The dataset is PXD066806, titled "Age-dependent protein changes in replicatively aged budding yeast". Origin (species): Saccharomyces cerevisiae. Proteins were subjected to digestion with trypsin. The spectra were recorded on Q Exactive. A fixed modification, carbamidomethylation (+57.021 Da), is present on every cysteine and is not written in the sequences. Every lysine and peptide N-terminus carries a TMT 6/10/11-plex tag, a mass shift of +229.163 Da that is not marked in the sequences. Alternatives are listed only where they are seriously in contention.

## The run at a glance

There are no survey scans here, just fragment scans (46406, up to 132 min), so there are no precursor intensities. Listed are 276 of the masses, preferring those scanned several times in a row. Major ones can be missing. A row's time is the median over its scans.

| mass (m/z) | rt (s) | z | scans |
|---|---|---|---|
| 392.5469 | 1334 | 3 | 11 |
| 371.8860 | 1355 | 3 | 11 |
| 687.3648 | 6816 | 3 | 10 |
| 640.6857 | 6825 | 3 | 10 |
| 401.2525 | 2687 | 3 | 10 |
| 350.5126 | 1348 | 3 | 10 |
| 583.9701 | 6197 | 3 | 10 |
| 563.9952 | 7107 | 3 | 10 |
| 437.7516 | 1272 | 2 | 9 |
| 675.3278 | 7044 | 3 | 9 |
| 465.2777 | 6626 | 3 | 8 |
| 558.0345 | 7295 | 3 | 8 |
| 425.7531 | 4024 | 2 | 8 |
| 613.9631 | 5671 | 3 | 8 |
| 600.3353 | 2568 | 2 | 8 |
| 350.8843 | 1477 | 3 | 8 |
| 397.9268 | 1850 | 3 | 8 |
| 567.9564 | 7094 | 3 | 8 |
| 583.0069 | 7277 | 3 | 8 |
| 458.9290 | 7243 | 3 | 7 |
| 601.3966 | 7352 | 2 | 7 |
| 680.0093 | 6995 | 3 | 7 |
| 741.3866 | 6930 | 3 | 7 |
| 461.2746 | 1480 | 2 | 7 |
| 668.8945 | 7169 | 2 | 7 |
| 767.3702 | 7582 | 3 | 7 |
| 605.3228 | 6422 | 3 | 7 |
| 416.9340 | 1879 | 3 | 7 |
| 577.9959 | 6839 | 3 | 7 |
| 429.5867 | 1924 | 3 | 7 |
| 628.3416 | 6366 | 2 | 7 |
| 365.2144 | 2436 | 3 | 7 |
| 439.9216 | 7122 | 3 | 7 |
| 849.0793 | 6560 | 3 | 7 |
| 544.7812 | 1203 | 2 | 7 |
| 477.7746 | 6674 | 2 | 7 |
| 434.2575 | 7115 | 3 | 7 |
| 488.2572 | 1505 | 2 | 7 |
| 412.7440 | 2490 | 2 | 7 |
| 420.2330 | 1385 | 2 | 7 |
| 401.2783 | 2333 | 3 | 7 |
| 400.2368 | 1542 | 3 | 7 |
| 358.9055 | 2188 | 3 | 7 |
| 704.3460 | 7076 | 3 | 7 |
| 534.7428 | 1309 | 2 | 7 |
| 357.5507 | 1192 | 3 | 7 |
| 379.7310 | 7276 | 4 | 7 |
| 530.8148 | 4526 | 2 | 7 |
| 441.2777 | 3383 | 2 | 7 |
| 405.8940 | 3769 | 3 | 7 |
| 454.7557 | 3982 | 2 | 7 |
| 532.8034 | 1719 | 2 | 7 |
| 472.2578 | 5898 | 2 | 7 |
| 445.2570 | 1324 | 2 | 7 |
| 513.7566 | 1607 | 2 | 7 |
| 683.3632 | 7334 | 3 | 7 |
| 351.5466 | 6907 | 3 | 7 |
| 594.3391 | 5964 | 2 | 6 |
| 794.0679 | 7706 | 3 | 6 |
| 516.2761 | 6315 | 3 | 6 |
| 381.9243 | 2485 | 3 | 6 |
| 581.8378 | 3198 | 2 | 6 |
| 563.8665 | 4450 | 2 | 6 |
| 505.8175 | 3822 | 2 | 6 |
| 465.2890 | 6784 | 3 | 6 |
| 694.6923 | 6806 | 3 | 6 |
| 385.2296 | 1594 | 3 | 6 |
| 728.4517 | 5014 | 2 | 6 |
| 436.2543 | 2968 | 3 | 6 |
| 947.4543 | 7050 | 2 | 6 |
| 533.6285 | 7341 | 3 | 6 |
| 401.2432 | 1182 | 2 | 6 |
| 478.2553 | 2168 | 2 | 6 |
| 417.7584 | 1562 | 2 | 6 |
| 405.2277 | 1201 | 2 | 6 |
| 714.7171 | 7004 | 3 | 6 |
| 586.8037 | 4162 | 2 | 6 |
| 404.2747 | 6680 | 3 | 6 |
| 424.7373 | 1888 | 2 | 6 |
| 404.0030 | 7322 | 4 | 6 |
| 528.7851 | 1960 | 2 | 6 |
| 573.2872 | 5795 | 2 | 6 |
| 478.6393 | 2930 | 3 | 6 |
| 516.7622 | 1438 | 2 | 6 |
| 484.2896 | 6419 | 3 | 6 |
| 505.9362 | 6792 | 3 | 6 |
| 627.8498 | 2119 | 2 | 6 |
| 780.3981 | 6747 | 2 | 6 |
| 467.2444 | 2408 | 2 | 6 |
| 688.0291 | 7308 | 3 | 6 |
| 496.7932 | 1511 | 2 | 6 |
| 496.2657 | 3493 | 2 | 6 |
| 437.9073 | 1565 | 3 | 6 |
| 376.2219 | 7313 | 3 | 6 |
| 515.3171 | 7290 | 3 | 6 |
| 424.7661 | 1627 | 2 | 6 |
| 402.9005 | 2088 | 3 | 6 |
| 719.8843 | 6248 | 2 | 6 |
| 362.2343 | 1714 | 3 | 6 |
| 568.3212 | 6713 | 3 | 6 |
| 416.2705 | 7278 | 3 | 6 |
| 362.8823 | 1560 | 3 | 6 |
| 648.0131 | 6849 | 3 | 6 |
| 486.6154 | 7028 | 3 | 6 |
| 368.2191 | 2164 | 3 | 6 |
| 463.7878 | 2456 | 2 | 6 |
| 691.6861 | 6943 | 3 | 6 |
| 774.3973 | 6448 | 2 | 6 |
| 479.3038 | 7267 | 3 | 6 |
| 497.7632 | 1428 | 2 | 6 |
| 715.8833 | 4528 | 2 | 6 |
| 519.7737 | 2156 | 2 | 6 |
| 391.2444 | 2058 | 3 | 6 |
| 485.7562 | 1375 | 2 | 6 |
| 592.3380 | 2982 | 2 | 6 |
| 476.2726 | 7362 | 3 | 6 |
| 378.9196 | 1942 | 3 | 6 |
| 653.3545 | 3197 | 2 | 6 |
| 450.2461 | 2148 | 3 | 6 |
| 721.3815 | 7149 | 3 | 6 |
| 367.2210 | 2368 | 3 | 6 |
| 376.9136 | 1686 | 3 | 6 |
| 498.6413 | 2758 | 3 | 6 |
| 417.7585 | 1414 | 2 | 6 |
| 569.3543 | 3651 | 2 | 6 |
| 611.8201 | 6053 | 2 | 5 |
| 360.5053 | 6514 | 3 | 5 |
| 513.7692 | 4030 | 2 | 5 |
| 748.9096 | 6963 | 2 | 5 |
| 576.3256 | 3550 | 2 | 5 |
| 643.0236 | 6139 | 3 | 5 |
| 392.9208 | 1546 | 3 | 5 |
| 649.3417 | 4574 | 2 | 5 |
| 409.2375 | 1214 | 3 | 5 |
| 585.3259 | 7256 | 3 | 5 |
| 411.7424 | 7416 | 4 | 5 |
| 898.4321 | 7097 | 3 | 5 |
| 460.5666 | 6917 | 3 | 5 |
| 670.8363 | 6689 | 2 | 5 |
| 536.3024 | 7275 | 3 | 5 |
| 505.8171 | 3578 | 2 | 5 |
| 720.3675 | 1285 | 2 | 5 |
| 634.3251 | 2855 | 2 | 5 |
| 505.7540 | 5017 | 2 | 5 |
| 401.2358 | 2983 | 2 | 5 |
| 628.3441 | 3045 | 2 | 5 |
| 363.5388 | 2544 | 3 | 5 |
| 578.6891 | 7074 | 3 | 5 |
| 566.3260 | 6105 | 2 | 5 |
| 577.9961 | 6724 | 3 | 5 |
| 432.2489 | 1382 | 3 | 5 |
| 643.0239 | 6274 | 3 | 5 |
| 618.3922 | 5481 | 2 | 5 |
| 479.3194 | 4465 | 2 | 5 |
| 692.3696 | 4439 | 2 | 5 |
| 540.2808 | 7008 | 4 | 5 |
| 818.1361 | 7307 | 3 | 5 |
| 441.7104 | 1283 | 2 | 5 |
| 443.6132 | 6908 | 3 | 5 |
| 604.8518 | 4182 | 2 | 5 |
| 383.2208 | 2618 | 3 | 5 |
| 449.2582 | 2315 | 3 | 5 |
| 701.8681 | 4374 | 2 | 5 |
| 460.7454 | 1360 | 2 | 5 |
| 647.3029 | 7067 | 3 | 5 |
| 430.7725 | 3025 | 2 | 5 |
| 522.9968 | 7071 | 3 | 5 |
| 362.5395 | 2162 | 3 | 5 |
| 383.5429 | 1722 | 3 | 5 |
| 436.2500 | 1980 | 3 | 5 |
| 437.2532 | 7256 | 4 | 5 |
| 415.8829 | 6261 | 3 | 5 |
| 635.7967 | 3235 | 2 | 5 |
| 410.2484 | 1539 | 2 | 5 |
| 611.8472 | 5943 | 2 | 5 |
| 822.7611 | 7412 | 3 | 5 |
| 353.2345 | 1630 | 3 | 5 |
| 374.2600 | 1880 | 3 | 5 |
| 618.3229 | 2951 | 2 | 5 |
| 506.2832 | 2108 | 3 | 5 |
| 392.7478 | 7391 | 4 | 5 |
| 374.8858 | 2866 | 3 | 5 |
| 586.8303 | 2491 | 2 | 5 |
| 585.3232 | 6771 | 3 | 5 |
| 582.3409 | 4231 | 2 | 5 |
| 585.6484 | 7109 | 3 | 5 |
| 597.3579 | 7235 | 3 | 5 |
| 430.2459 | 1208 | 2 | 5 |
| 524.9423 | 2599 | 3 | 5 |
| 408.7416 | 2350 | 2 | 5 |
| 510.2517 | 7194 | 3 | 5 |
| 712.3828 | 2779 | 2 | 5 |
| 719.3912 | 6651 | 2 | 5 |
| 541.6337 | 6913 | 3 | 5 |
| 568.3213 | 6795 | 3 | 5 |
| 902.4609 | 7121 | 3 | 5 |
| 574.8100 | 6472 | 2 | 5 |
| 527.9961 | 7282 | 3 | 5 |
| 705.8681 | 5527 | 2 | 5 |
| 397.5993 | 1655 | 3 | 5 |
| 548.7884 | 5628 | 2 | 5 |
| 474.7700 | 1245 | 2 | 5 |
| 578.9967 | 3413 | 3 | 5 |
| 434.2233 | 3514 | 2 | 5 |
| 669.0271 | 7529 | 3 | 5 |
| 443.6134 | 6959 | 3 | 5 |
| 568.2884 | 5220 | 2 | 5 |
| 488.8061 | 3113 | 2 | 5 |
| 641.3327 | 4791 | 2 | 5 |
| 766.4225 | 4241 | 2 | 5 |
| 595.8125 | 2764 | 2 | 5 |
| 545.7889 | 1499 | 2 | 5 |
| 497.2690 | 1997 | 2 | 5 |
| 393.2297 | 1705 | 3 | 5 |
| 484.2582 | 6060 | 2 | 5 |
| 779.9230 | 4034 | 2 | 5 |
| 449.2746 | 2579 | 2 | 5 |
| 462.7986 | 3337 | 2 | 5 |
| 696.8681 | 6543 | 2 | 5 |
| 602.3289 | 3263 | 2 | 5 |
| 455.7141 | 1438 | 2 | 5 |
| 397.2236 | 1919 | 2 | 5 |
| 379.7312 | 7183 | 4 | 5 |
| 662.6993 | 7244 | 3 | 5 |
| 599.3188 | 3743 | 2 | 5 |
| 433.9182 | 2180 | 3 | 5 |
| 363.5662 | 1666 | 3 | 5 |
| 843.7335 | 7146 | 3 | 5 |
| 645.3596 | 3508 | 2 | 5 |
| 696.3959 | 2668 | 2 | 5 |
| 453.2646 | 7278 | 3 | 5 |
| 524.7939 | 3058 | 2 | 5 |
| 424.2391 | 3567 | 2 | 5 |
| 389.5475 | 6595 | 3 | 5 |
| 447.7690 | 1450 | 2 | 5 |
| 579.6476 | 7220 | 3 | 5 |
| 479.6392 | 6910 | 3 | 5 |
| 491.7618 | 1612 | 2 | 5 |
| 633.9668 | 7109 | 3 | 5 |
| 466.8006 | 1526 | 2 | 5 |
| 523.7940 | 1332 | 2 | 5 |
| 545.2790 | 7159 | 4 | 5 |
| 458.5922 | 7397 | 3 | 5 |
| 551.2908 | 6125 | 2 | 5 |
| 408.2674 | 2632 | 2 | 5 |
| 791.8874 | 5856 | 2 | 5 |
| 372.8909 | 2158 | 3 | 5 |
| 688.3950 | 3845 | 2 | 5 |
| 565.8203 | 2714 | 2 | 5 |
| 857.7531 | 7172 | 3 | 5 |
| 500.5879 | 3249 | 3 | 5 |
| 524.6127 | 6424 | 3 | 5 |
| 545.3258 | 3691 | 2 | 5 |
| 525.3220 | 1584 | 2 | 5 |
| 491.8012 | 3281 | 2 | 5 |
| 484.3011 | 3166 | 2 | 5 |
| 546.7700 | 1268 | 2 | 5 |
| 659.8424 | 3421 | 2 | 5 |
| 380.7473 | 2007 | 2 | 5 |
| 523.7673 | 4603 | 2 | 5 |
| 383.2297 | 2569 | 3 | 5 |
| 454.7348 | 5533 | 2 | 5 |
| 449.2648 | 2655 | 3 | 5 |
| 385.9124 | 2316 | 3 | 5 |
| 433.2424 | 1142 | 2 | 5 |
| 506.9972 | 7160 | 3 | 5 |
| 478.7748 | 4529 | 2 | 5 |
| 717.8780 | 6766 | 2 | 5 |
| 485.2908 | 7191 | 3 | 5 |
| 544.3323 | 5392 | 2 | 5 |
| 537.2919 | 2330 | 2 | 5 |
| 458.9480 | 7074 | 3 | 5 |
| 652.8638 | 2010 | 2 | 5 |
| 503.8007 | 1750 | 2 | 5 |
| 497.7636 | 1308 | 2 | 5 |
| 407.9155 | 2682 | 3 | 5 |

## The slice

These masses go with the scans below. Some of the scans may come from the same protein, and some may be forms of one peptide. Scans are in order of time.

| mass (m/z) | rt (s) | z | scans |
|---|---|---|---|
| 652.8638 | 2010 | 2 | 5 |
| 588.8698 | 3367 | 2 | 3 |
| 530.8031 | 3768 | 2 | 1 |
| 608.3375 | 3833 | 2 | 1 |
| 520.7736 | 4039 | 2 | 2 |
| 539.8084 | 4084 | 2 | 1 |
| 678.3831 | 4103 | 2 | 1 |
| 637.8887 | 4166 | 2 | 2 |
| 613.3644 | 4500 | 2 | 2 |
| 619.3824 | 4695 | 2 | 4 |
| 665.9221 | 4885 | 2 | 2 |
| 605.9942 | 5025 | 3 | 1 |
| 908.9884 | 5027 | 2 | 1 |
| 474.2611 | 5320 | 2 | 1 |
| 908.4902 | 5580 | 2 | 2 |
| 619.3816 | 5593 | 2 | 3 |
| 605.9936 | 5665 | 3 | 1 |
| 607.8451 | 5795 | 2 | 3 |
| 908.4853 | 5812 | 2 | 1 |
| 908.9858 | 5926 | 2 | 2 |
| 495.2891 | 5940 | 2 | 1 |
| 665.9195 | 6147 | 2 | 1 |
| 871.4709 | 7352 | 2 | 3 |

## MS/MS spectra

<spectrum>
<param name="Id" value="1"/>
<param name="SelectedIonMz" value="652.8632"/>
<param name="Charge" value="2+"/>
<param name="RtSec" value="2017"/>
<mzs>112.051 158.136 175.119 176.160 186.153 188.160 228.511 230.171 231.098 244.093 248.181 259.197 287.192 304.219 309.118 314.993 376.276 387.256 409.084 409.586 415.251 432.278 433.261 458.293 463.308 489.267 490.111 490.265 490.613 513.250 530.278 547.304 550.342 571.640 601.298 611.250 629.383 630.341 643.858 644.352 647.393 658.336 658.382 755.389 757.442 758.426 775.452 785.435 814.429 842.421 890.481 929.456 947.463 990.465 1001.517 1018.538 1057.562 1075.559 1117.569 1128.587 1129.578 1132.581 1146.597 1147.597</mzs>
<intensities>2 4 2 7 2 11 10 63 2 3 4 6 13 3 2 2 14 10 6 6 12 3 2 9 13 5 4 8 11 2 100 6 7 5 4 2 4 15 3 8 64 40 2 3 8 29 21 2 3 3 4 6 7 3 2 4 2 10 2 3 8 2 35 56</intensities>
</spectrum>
Ions assigned:
ion	m/z
tag ion	230.171
internal QD	244.093
a1	259.197
b1	287.192
y1	376.276
a2	387.256
b2	415.251
y2	463.308
b3-NH3	513.250
b3	530.278
y3	550.342
y4-H2O	629.383
a4	630.341
precursor-H2O++	643.858
precursor-NH3++	644.352
y4	647.393
b4	658.336
b5	755.389
y5-H2O	757.442
y5-NH3	758.426
y5	775.452
a6	814.429
b6	842.421
y6	890.481
b7	929.456
y7-NH3	1001.517
y7	1018.538
Candidates, best first:
  GQDQPSSK - very high, 99%

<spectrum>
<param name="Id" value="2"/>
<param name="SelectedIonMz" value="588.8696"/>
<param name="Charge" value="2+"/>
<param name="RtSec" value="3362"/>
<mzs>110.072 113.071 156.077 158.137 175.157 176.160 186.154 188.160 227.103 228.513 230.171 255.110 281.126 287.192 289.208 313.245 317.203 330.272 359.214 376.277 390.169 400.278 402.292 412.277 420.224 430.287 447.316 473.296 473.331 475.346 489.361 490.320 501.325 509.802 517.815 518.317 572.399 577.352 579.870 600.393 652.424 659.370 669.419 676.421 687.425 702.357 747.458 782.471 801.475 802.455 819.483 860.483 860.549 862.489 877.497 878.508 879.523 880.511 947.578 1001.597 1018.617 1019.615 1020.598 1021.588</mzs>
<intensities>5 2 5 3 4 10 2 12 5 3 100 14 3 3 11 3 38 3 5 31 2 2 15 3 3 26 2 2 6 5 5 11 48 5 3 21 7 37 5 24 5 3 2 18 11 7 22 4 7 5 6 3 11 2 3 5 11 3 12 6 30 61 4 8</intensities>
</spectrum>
Ions assigned:
ion	m/z
tag ion	230.171
a1	289.208
b1	317.203
y1	376.277
a2	402.292
b2-H2O	412.277
b2	430.287
y2-NH3	473.296
a3	473.331
y2	490.320
b3	501.325
a4	572.399
y3	577.352
precursor-H2O++	579.870
b4	600.393
b5-H2O	669.419
y4	676.421
b5	687.425
y5	747.458
b6	801.475
y6	860.549
Candidates, best first:
  SIAVSNK - very high, 99%

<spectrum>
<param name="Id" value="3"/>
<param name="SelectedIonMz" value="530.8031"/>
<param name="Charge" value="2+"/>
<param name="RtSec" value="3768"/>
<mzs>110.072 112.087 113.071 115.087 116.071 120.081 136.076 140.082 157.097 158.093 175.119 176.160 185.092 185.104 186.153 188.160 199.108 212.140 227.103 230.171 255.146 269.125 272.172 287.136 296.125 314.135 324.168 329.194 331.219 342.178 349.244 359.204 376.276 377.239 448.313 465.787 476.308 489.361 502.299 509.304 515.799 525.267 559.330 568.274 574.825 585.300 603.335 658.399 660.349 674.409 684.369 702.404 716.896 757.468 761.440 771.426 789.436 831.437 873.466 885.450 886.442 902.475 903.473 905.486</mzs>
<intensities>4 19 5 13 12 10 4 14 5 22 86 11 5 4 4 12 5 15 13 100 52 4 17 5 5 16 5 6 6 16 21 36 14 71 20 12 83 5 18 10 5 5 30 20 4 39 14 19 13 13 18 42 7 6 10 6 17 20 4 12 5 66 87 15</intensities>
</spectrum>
Ions assigned:
ion	m/z
R-NH3 immonium	112.087
F immonium	120.081
internal SP-CO	157.097
y1-NH3	158.093
y1	175.119
internal SP	185.092
internal PE-CO	199.108
internal PE	227.103
tag ion	230.171
y2-NH3	255.146
y2	272.172
internal PES-H2O	296.125
internal PES	314.135
y3-NH3	342.178
a1	349.244
y3	359.204
b1	377.239
a2	448.313
b2	476.308
y5-NH3	568.274
y5	585.300
a4	674.409
y6	684.369
b4	702.404
a5	761.440
b5-H2O	771.426
b5	789.436
Candidates, best first:
  FVPESPR - high, 95%

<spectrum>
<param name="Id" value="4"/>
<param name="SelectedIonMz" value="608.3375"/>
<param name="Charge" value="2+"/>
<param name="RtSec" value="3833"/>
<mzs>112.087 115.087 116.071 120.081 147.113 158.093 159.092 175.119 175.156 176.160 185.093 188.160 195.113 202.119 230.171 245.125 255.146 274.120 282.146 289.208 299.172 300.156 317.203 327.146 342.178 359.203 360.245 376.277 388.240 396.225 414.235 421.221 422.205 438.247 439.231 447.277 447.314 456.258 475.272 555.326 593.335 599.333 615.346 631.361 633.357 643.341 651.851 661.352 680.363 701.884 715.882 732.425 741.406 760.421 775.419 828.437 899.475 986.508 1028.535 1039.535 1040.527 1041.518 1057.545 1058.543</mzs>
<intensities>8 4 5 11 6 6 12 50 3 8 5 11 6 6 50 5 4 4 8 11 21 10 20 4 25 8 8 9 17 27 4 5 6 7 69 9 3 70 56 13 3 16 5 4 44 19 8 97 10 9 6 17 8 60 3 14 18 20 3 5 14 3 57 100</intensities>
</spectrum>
Ions assigned:
ion	m/z
R-NH3 immonium	112.087
y1-NH3	158.093
W immonium	159.092
y1	175.119
internal PS	185.093
internal PP	195.113
tag ion	230.171
y2-NH3	245.125
internal SW	274.120
internal PPS	282.146
a1	289.208
b1	317.203
y3-NH3	342.178
y3	359.203
a2	360.245
b2	388.240
y4-H2O	438.247
y4-NH3	439.231
a3	447.277
y4	456.258
b3	475.272
y5	555.326
precursor-H2O++	599.333
a4	633.357
b4-H2O	643.341
b4	661.352
a5	732.425
y6	741.406
b5	760.421
y7	828.437
y8	899.475
Candidates, best first:
  SASWVPPSR - very high, 99%

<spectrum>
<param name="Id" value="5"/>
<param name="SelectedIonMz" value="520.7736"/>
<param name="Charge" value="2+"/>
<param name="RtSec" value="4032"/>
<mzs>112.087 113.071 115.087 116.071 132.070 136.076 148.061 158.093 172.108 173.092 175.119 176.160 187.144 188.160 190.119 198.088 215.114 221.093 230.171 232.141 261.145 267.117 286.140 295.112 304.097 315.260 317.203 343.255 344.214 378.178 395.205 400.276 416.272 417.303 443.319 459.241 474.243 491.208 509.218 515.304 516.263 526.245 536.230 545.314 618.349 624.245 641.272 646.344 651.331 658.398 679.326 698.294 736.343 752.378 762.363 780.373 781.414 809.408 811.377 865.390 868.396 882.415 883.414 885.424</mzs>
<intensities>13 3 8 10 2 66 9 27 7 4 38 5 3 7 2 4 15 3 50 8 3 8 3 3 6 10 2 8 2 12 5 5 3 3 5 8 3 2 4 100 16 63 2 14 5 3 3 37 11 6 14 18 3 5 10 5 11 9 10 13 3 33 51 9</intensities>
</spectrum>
Ions assigned:
ion	m/z
R-NH3 immonium	112.087
Y immonium	136.076
y1-NH3	158.093
y1	175.119
y2-NH3	215.114
internal YG	221.093
tag ion	230.171
y2	232.141
internal MY-CO	267.117
internal MY	295.112
internal GDM	304.097
a1	315.260
b1	343.255
y3-NH3	378.178
y3	395.205
b2	400.276
y4-NH3	509.218
b3	515.304
y4	526.245
a4	618.349
y5-NH3	624.245
y5	641.272
b4	646.344
y6	698.294
a5	781.414
b5	809.408
Candidates, best first:
  LGDMYGR - very high, 99%

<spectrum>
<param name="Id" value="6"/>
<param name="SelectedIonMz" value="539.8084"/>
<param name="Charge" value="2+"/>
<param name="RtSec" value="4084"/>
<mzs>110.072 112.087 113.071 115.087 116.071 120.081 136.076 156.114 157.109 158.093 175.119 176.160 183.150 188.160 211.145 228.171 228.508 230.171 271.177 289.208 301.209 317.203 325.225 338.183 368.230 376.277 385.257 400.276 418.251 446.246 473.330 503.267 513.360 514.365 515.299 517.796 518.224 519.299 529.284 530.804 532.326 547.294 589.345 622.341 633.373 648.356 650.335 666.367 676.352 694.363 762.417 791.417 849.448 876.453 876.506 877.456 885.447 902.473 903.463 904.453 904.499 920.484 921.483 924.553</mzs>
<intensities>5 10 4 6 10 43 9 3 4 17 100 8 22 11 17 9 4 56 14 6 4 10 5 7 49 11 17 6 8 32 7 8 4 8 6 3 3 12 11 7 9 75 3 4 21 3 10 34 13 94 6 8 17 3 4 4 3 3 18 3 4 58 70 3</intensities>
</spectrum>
Ions assigned:
ion	m/z
R-NH3 immonium	112.087
F immonium	120.081
y1-H2O	157.109
y1-NH3	158.093
y1	175.119
internal PL-CO	183.150
internal PL	211.145
tag ion	230.171
y2-NH3	271.177
a1	289.208
b1	317.203
y3-NH3	368.230
y3	385.257
a2	418.251
b2	446.246
y4-NH3	515.299
a3	519.299
b3-H2O	529.284
precursor-H2O++	530.804
y4	532.326
b3	547.294
y5	633.373
a4	666.367
b4-H2O	676.352
b4	694.363
y6	762.417
b5	791.417
a6	876.506
b6	904.499
Candidates, best first:
  SETFPLR - very high, 99%

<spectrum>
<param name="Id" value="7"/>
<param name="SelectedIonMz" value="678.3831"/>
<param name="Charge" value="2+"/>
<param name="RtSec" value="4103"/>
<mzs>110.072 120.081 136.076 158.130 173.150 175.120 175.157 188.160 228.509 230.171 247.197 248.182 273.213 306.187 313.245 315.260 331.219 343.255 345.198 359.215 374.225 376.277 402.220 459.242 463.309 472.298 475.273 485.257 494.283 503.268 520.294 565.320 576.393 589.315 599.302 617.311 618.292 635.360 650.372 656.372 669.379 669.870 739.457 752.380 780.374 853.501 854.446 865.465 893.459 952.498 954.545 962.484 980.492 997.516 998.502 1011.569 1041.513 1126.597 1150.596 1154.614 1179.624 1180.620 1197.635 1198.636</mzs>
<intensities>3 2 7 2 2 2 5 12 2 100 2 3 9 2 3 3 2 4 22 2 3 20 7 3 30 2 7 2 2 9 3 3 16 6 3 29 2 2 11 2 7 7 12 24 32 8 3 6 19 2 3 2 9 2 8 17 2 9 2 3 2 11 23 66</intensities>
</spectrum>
Ions assigned:
ion	m/z
Y immonium	136.076
tag ion	230.171
b1	345.198
a2	374.225
y1	376.277
b2	402.220
y2	463.309
a3	475.273
b3-H2O	485.257
b3	503.268
y3	576.393
a4	589.315
b4-H2O	599.302
b4	617.311
precursor-H2O++	669.379
precursor-NH3++	669.870
y4	739.457
a5	752.380
b5	780.374
y5	853.501
a6	865.465
b6	893.459
a7	952.498
y6	954.545
b7-H2O	962.484
b7	980.492
y7	1011.569
Candidates, best first:
  DGTNYLSK - very high, 99%

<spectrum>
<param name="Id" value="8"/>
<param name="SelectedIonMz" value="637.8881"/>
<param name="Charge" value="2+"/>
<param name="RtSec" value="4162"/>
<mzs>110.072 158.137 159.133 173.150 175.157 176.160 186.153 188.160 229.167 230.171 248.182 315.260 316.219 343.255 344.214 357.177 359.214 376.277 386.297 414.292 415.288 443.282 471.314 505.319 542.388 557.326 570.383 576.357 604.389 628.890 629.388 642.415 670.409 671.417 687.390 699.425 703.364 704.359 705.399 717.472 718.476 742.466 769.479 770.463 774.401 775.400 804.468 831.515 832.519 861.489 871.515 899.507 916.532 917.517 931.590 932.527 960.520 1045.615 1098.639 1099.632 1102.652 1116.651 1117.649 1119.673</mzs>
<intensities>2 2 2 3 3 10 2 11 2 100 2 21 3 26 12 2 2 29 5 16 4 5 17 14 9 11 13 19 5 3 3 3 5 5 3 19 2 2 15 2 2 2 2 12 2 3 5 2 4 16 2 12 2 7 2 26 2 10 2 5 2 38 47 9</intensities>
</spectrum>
Ions assigned:
ion	m/z
tag ion	230.171
a1	315.260
b1	343.255
internal AGVE	357.177
y1	376.277
a2	386.297
b2	414.292
b3	471.314
y2	505.319
a4	542.388
b4	570.383
y3	576.357
precursor-H2O++	628.890
precursor-H2O++ M+1	629.388
y4-H2O	687.390
b5	699.425
y4	705.399
a6	742.466
b6	770.463
y5	804.468
y6	861.489
a7	871.515
b7	899.507
y7	932.527
Candidates, best first:
  LAGVEAEK - very high, 99%

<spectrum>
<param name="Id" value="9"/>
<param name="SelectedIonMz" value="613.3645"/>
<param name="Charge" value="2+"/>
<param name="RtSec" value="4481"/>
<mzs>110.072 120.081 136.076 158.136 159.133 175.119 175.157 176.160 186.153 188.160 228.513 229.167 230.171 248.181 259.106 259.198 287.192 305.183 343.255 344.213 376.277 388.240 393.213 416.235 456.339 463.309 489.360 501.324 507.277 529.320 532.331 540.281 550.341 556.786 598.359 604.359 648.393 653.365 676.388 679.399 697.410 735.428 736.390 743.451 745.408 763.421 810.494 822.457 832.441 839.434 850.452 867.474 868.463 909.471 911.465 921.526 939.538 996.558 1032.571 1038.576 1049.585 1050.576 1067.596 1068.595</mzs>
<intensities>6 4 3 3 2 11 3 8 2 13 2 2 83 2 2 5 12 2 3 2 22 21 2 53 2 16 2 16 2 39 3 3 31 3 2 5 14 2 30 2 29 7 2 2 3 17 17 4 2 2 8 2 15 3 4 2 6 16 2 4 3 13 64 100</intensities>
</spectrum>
Ions assigned:
ion	m/z
F immonium	120.081
tag ion	230.171
a1	259.198
b1	287.192
y1	376.277
a2	388.240
b2	416.235
y2	463.309
a3	501.324
b3	529.320
y3-H2O	532.331
y3	550.341
precursor-H2O++	604.359
a4	648.393
b4	676.388
y4-H2O	679.399
y4	697.410
a5	735.428
b5-H2O	745.408
b5	763.421
y5	810.494
a6	822.457
b6-H2O	832.441
b6	850.452
y6-H2O	921.526
y6	939.538
Candidates, best first:
  GELFSSK - very high, 99%

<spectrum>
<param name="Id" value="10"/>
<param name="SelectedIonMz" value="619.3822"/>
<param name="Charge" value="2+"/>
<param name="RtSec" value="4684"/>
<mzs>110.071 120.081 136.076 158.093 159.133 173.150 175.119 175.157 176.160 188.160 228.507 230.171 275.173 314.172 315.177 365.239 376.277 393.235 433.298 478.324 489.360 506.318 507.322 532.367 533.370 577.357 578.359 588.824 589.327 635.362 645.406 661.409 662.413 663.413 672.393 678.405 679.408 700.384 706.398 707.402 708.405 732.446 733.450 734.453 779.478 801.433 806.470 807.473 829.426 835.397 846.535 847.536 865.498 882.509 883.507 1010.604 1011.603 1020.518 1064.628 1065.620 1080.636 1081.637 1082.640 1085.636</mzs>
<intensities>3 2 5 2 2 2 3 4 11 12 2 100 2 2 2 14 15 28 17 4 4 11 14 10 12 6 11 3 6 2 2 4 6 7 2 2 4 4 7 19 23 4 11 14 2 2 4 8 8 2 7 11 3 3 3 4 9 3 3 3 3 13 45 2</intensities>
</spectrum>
Ions assigned:
ion	m/z
Y immonium	136.076
tag ion	230.171
internal LAE	314.172
a1	365.239
y1	376.277
b1	393.235
y2	433.298
a2	478.324
b2	506.318
y3	532.367
b3	577.357
y4	661.409
a4	678.405
b4	706.398
y5	732.446
Candidates, best first:
  YLAEVGK - very high, 99%

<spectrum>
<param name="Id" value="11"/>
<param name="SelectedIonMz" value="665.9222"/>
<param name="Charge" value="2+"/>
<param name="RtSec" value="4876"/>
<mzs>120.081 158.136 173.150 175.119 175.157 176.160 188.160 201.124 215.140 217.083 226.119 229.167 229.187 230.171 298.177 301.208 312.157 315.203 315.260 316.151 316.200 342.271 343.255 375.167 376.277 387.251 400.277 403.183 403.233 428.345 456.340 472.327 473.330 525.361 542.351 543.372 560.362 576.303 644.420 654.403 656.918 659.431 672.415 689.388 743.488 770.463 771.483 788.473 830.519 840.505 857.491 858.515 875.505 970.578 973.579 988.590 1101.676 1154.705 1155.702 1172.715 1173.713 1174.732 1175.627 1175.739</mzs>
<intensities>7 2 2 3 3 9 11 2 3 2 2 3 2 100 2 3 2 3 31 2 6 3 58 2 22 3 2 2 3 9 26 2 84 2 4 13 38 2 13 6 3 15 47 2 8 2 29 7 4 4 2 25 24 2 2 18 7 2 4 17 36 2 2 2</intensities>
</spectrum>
Ions assigned:
ion	m/z
internal IS	201.124
internal SE	217.083
tag ion	230.171
a1	315.260
internal SEV	316.151
b1	343.255
y1	376.277
internal SEVS	403.183
a2	428.345
b2	456.340
y2	473.330
b3-H2O	525.361
y3-H2O	542.351
b3	543.372
y3	560.362
a4	644.420
b4-H2O	654.403
precursor-H2O++	656.918
y4	659.431
b4	672.415
a5	743.488
y5-H2O	770.463
b5	771.483
y5	788.473
a6	830.519
b6-H2O	840.505
y6-H2O	857.491
b6	858.515
y6	875.505
y7-H2O	970.578
y7	988.590
Candidates, best first:
  LISEVSPK - very high, 99%

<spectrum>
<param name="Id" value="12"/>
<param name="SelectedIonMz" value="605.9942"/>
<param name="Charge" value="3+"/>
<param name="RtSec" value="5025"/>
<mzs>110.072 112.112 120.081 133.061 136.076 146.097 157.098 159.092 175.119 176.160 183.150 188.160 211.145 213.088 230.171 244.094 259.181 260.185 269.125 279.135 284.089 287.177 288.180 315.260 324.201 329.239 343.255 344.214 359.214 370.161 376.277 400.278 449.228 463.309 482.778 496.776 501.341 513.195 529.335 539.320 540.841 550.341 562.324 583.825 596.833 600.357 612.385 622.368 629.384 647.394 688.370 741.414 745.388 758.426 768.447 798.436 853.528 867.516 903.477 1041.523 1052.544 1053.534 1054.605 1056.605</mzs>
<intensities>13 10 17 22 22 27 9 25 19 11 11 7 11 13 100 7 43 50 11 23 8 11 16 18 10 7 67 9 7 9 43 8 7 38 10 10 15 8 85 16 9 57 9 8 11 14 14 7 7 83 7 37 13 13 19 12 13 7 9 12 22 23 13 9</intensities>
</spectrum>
Relative to scan 1, the neutral mass is about 511.25 Da heavier. Recurring here: that scan's y1, y2, y3 and y4. Shifted by that mass: that scan's b1 to 798.436 (b5 here), b3 to 1041.523 (b7 here).
Ions assigned:
ion	m/z
W immonium	159.092
internal PN[+0.9840]	213.088
tag ion	230.171
internal QD	244.094
a1	315.260
y4++	324.201
b1	343.255
y1	376.277
y2	463.309
a2	501.341
internal PN[+0.9840]GQD	513.195
b2	529.335
y3	550.341
y4-H2O	629.384
y4	647.394
b4	741.414
y5-NH3	758.426
b5	798.436
b7	1041.523
Candidates, best first:
  LWPN[+0.9840]GQDQPSSK - very high, 98%

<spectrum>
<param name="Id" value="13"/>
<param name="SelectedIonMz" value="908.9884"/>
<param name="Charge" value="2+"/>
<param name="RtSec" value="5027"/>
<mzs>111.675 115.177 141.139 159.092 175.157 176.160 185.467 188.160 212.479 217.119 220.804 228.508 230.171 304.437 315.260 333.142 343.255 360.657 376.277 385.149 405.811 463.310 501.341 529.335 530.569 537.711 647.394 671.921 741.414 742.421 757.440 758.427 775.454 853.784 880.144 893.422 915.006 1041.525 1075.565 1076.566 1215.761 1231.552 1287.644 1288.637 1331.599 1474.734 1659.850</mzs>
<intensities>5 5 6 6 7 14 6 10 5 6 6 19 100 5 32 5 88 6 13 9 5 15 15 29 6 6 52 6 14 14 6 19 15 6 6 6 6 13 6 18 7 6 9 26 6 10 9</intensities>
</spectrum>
Ions assigned:
ion	m/z
W immonium	159.092
tag ion	230.171
a1	315.260
b1	343.255
y1	376.277
y2	463.310
a2	501.341
b2	529.335
y4	647.394
b4	741.414
b4 M+1	742.421
y5-H2O	757.440
y5-NH3	758.427
y5	775.454
b7	1041.525
y8	1075.565
y8 M+1	1076.566
y10	1287.644
y10 M+1	1288.637
Candidates, best first:
  LWPN[+0.9840]GQDQPSSK at M+1 - high, 90%

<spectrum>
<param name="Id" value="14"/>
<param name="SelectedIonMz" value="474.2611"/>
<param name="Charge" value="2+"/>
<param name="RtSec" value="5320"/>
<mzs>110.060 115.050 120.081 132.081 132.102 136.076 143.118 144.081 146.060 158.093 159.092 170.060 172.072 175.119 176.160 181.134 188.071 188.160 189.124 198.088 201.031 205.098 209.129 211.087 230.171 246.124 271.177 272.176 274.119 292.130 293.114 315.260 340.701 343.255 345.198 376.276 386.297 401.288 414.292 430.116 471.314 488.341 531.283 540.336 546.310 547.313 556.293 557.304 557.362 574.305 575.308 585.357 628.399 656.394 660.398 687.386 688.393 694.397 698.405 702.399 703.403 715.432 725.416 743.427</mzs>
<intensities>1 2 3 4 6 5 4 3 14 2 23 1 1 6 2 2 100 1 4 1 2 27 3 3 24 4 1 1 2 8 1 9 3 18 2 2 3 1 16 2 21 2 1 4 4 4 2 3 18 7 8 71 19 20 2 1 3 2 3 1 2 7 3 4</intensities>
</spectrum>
Ions assigned:
ion	m/z
W immonium	159.092
internal GN	172.072
y1	205.098
tag ion	230.171
y2-H2O	274.119
y2	292.130
a1	315.260
b1	343.255
a2	386.297
b2	414.292
b3	471.314
a4	557.362
b4	585.357
a5	628.399
b5	656.394
a6	715.432
b6-H2O	725.416
b6	743.427
Candidates, best first:
  LAGNASW - very high, 99%

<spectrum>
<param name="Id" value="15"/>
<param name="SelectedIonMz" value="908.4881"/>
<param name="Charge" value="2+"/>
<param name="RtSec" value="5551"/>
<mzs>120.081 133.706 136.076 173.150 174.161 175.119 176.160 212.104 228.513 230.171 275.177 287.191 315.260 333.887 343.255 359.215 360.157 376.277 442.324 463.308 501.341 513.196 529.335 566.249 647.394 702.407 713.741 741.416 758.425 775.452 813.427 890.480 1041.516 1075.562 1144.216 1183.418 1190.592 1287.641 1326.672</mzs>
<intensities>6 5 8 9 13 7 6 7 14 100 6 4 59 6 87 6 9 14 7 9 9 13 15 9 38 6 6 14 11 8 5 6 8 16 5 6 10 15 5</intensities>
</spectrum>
The same neutral mass as scan 12, at another charge, but 9 min later. Shared peaks include scan 12's b1, b2, b4, b7, y1, y2 and y4.
Ions assigned:
ion	m/z
tag ion	230.171
a1	315.260
b1	343.255
y1	376.277
y2	463.308
a2	501.341
internal PN[+0.9840]GQD	513.196
b2	529.335
y4	647.394
b4	741.416
y5-NH3	758.425
y5	775.452
y6	890.480
b7	1041.516
y8	1075.562
y9	1190.592
y10	1287.641
Candidates, best first:
  LWPN[+0.9840]GQDQPSSK - very high, 99%

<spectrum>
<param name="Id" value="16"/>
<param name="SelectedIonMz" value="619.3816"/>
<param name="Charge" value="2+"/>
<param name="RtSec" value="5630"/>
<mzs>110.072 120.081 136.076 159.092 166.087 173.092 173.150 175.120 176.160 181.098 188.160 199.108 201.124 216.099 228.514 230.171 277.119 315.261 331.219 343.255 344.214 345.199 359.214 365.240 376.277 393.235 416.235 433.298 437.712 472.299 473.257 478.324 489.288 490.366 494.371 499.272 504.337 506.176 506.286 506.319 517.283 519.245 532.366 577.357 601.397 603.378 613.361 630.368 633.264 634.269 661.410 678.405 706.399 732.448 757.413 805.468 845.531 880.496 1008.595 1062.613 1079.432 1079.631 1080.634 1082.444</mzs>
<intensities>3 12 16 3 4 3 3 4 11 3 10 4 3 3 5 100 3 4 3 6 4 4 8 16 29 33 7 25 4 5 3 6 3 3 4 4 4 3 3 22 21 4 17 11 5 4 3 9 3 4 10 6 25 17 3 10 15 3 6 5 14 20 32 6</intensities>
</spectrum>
Same precursor as scan 10, but 16 min later. Recurring here: that scan's b2, b3, b4, y1, y2, y3, y4 and y5.
Ions assigned:
ion	m/z
Y immonium	136.076
tag ion	230.171
a1	365.240
y1	376.277
b1	393.235
y2	433.298
a2	478.324
b2	506.319
y3	532.366
b3	577.357
y4	661.410
a4	678.405
b4	706.399
y5	732.448
b5	805.468
y6	845.531
Candidates, best first:
  YLAEVGK - very high, 99%

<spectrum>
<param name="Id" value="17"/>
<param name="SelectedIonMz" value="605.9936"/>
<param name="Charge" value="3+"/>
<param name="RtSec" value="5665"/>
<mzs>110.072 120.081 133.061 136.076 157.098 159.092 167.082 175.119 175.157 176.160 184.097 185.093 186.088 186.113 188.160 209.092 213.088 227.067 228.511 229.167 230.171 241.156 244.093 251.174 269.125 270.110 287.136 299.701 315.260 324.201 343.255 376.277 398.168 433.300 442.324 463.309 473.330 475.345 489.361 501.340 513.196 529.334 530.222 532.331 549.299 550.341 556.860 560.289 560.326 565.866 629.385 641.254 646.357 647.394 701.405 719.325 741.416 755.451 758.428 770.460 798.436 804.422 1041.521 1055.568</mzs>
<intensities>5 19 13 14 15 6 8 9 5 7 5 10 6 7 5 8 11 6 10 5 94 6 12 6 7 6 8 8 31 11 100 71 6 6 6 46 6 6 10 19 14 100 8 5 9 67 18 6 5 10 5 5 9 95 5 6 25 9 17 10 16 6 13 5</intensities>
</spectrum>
Same precursor as scan 12, but 11 min later. Recurring here: scan 12's b4, b5, b7, y1, y2, y3, y4 and y4++.
Ions assigned:
ion	m/z
internal PS-CO	157.098
W immonium	159.092
internal PS-H2O	167.082
internal PS	185.093
internal GQ	186.088
internal PN[+0.9840]	213.088
tag ion	230.171
internal QD	244.093
internal PN[+0.9840]G	270.110
a1	315.260
y4++	324.201
b1	343.255
y1	376.277
internal PN[+0.9840]GQ	398.168
y2	463.309
a2	501.340
internal PN[+0.9840]GQD	513.196
b2	529.334
y3-H2O	532.331
y3	550.341
y4-H2O	629.385
internal PN[+0.9840]GQDQ	641.254
y4	647.394
b4	741.416
y5-NH3	758.428
b5	798.436
b7	1041.521
Candidates, best first:
  LWPN[+0.9840]GQDQPSSK - very high, 98%

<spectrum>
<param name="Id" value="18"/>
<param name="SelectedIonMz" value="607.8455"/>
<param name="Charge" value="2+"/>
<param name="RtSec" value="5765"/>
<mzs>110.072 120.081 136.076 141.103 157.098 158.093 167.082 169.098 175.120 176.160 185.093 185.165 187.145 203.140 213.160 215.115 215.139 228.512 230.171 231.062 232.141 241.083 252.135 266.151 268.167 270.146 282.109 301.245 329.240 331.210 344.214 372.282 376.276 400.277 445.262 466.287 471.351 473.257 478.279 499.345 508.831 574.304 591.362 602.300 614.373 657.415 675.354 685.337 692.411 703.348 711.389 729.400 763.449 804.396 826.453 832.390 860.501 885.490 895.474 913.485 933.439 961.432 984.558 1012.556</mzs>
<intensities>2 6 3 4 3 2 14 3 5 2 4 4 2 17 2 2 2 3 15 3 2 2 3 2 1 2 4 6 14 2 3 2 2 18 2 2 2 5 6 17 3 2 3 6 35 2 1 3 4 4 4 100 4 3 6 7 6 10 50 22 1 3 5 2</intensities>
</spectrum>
Ions assigned:
ion	m/z
internal PS-CO	157.098
internal PS-H2O	167.082
internal PS	185.093
internal VL-CO	185.165
y2	203.140
internal VL	213.160
tag ion	230.171
internal DD	231.062
a1	301.245
b1	329.240
a2	372.282
b2	400.277
a3	471.351
b3	499.345
b4	614.373
b5-H2O	711.389
b5	729.400
b6	826.453
a7	885.490
b7-H2O	895.474
b7	913.485
a8	984.558
b8	1012.556
Candidates, best first:
  VAVDDPSVLA - very high, 99%

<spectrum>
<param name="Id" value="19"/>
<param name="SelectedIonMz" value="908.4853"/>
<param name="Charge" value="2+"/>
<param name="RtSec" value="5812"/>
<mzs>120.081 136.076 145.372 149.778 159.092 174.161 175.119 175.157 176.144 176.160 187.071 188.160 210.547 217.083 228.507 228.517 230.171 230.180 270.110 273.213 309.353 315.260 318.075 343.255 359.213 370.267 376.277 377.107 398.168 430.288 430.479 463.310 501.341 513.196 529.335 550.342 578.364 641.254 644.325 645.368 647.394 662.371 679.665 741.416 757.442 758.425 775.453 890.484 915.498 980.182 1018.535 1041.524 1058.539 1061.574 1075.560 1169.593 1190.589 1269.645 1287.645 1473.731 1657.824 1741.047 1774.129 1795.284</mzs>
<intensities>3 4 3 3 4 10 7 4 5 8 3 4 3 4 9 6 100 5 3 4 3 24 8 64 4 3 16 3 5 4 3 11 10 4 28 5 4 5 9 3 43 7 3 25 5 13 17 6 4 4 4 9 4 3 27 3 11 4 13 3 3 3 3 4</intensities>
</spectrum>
The same neutral mass as scan 17, at another charge, but 2 min later. Recurring here: scan 17's b1, b2, b4, b7, y1, y2, y3 and y4.
Ions assigned:
ion	m/z
W immonium	159.092
tag ion	230.171
internal PN[+0.9840]G	270.110
a1	315.260
b1	343.255
y1	376.277
internal PN[+0.9840]GQ	398.168
y2	463.310
a2	501.341
internal PN[+0.9840]GQD	513.196
b2	529.335
y3	550.342
internal PN[+0.9840]GQDQ	641.254
y10++	644.325
y4	647.394
b4	741.416
y5-H2O	757.442
y5-NH3	758.425
y5	775.453
y6	890.484
y7	1018.535
b7	1041.524
y8-NH3	1058.539
y8	1075.560
b8	1169.593
y9	1190.589
y10	1287.645
y11	1473.731
Candidates, best first:
  LWPN[+0.9840]GQDQPSSK - very high, 99%

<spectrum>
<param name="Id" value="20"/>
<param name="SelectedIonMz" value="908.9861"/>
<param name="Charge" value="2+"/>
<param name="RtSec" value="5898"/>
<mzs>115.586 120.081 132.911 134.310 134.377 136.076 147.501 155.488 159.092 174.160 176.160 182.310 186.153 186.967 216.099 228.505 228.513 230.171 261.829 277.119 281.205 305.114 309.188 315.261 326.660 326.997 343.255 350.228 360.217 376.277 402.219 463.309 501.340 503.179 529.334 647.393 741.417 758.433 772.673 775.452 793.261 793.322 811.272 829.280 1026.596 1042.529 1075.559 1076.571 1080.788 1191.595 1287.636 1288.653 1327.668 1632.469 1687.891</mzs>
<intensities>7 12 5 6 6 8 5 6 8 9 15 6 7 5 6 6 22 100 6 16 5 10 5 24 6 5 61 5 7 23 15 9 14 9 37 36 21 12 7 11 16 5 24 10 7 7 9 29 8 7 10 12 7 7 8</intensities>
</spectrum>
Ions assigned:
ion	m/z
W immonium	159.092
tag ion	230.171
a1	315.261
b1	343.255
y1	376.277
y2	463.309
a2	501.340
b2	529.334
y4	647.393
b4	741.417
y5-NH3	758.433
y5	775.452
y8	1075.559
y8 M+1	1076.571
y10	1287.636
Candidates, best first:
  LWPN[+0.9840]GQDQPSSK at M+1 - high, 90%

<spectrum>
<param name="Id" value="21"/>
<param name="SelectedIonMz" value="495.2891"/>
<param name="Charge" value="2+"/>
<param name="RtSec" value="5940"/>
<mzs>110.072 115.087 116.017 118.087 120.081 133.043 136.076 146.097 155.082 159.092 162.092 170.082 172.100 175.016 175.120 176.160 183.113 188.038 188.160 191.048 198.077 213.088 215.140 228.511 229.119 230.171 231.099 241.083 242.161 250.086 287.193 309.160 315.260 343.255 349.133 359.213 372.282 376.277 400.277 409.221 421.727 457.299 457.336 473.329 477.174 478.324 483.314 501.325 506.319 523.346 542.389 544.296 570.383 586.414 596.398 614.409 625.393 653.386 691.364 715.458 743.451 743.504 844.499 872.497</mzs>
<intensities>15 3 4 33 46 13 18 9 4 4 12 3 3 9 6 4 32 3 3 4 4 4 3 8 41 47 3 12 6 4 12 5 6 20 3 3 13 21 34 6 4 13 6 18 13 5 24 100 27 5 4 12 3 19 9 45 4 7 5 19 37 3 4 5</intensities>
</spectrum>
Ions assigned:
ion	m/z
y1	118.087
internal LT	215.140
y2-H2O	229.119
tag ion	230.171
b1	287.193
a2	372.282
b2	400.277
a3	473.329
b3-H2O	483.314
b3	501.325
a4	586.414
b4-H2O	596.398
b4	614.409
a5	715.458
b5	743.451
a6	844.499
b6	872.497
Candidates, best first:
  GLTLEEV - very high, 98%

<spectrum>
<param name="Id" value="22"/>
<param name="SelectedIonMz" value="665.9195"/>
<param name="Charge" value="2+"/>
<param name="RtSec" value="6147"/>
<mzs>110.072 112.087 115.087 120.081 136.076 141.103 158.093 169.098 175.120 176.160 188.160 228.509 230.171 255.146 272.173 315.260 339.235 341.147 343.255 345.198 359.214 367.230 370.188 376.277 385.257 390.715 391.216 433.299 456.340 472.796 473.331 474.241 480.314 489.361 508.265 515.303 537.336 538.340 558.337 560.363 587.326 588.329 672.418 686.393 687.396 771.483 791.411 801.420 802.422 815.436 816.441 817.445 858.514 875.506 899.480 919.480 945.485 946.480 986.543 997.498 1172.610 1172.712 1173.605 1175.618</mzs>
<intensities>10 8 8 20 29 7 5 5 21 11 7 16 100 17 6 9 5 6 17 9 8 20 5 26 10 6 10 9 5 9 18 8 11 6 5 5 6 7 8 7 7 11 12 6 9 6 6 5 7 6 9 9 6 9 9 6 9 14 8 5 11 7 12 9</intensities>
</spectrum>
The same precursor as scan 11, but 21 min later. Recurring here: scan 11's b2, b4, b5, b6, y1, y2, y3 and y6.
Ions assigned:
ion	m/z
tag ion	230.171
a1	315.260
b1	343.255
y1	376.277
b2	456.340
y2	473.331
y3	560.363
b4	672.418
b5	771.483
b6	858.514
y6	875.506
Candidates, best first:
  LISEVSPK - very high, 99%

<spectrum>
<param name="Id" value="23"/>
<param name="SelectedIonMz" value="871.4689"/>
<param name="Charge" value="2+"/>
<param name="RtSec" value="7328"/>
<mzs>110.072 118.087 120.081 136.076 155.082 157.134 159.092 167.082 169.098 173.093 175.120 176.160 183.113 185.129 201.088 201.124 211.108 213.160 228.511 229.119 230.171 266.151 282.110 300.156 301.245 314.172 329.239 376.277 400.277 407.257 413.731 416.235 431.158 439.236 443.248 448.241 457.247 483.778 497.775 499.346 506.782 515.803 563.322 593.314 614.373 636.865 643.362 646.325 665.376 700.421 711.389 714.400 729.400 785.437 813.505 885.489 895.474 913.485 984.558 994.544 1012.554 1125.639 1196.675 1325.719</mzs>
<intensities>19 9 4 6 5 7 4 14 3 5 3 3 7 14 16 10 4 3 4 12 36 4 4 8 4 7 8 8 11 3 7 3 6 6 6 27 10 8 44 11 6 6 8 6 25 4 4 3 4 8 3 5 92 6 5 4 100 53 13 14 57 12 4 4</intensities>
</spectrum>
Compared with scan 18, the neutral mass is about 527.25 Da heavier. The peaks in common include scan 18's b1, b2, b3, b4, b5, b7 and b8.
Ions assigned:
ion	m/z
y1	118.087
internal LA-CO	157.134
internal AE-CO	173.093
internal LA	185.129
internal AE	201.088
internal EV-CO	201.124
internal EV-H2O	211.108
internal VL	213.160
internal EV	229.119
tag ion	230.171
y3-H2O	300.156
a1	301.245
internal LAE	314.172
b1	329.239
b2	400.277
b3	499.346
b4	614.373
b5-H2O	711.389
b5	729.400
a7	885.489
b7-H2O	895.474
b7	913.485
a8	984.558
b8-H2O	994.544
b8	1012.554
b9	1125.639
b10	1196.675
b11	1325.719
Candidates, best first:
  VAVDDPSVLAEVEAV - very high, 99%

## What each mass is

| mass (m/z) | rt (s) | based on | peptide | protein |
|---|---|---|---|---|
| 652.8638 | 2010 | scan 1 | GQDQPSSK | HXT6 (or a close relative) |
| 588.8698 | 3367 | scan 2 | SIAVSNK | HXT6 (or a close relative) |
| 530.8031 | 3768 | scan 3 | FVPESPR | HXT6 (or a close relative) |
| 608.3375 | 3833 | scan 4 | SASWVPPSR | HXT6 (or a close relative) |
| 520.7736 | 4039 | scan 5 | LGDMYGR | HXT6 (or a close relative) |
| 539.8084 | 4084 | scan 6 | SETFPLR | HXT6 (or a close relative) |
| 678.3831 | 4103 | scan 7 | DGTNYLSK | HXT6 (or a close relative) |
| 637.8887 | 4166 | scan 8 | LAGVEAEK | HXT6 (or a close relative) |
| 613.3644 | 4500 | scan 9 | GELFSSK | HXT6 (or a close relative) |
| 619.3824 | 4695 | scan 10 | YLAEVGK | HXT6 (or a close relative) |
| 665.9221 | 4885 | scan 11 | LISEVSPK | HXT6 (or a close relative) |
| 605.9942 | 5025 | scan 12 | LWPN[+0.9840]GQDQPSSK | HXT6 (or a close relative) |
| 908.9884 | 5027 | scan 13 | LWPN[+0.9840]GQDQPSSK at M+1 | HXT6 (or a close relative) |
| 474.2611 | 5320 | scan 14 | LAGNASW | HXT6 (or a close relative) |
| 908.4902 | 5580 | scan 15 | LWPN[+0.9840]GQDQPSSK | HXT6 (or a close relative) |
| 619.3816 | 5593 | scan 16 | YLAEVGK | HXT6 (or a close relative) |
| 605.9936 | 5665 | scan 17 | LWPN[+0.9840]GQDQPSSK | HXT6 (or a close relative) |
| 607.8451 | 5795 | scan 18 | VAVDDPSVLA | HXT6 (or a close relative) |
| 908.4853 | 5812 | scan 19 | LWPN[+0.9840]GQDQPSSK | HXT6 (or a close relative) |
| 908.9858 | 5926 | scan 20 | LWPN[+0.9840]GQDQPSSK at M+1 | HXT6 (or a close relative) |
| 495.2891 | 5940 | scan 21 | GLTLEEV | HXT6 (or a close relative) |
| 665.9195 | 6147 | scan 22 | LISEVSPK | HXT6 (or a close relative) |
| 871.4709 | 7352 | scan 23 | VAVDDPSVLAEVEAV | HXT6 (or a close relative) |

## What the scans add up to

- Scans 1, 2, 3, 4, 5, 6, 7, 8, 9, 10, 11, 12, 13, 14, 15, 16, 17, 18, 19, 20, 21, 22 and 23: 16 peptides of High-affinity hexose transporter HXT6 (HXT6, P39003). These scans cover residues 105-112, 136-142, 191-198, 255-268, 275-318, 412-423, 453-459, 518-524 and 537-545 of its 570 residues. Each could also come from a close relative.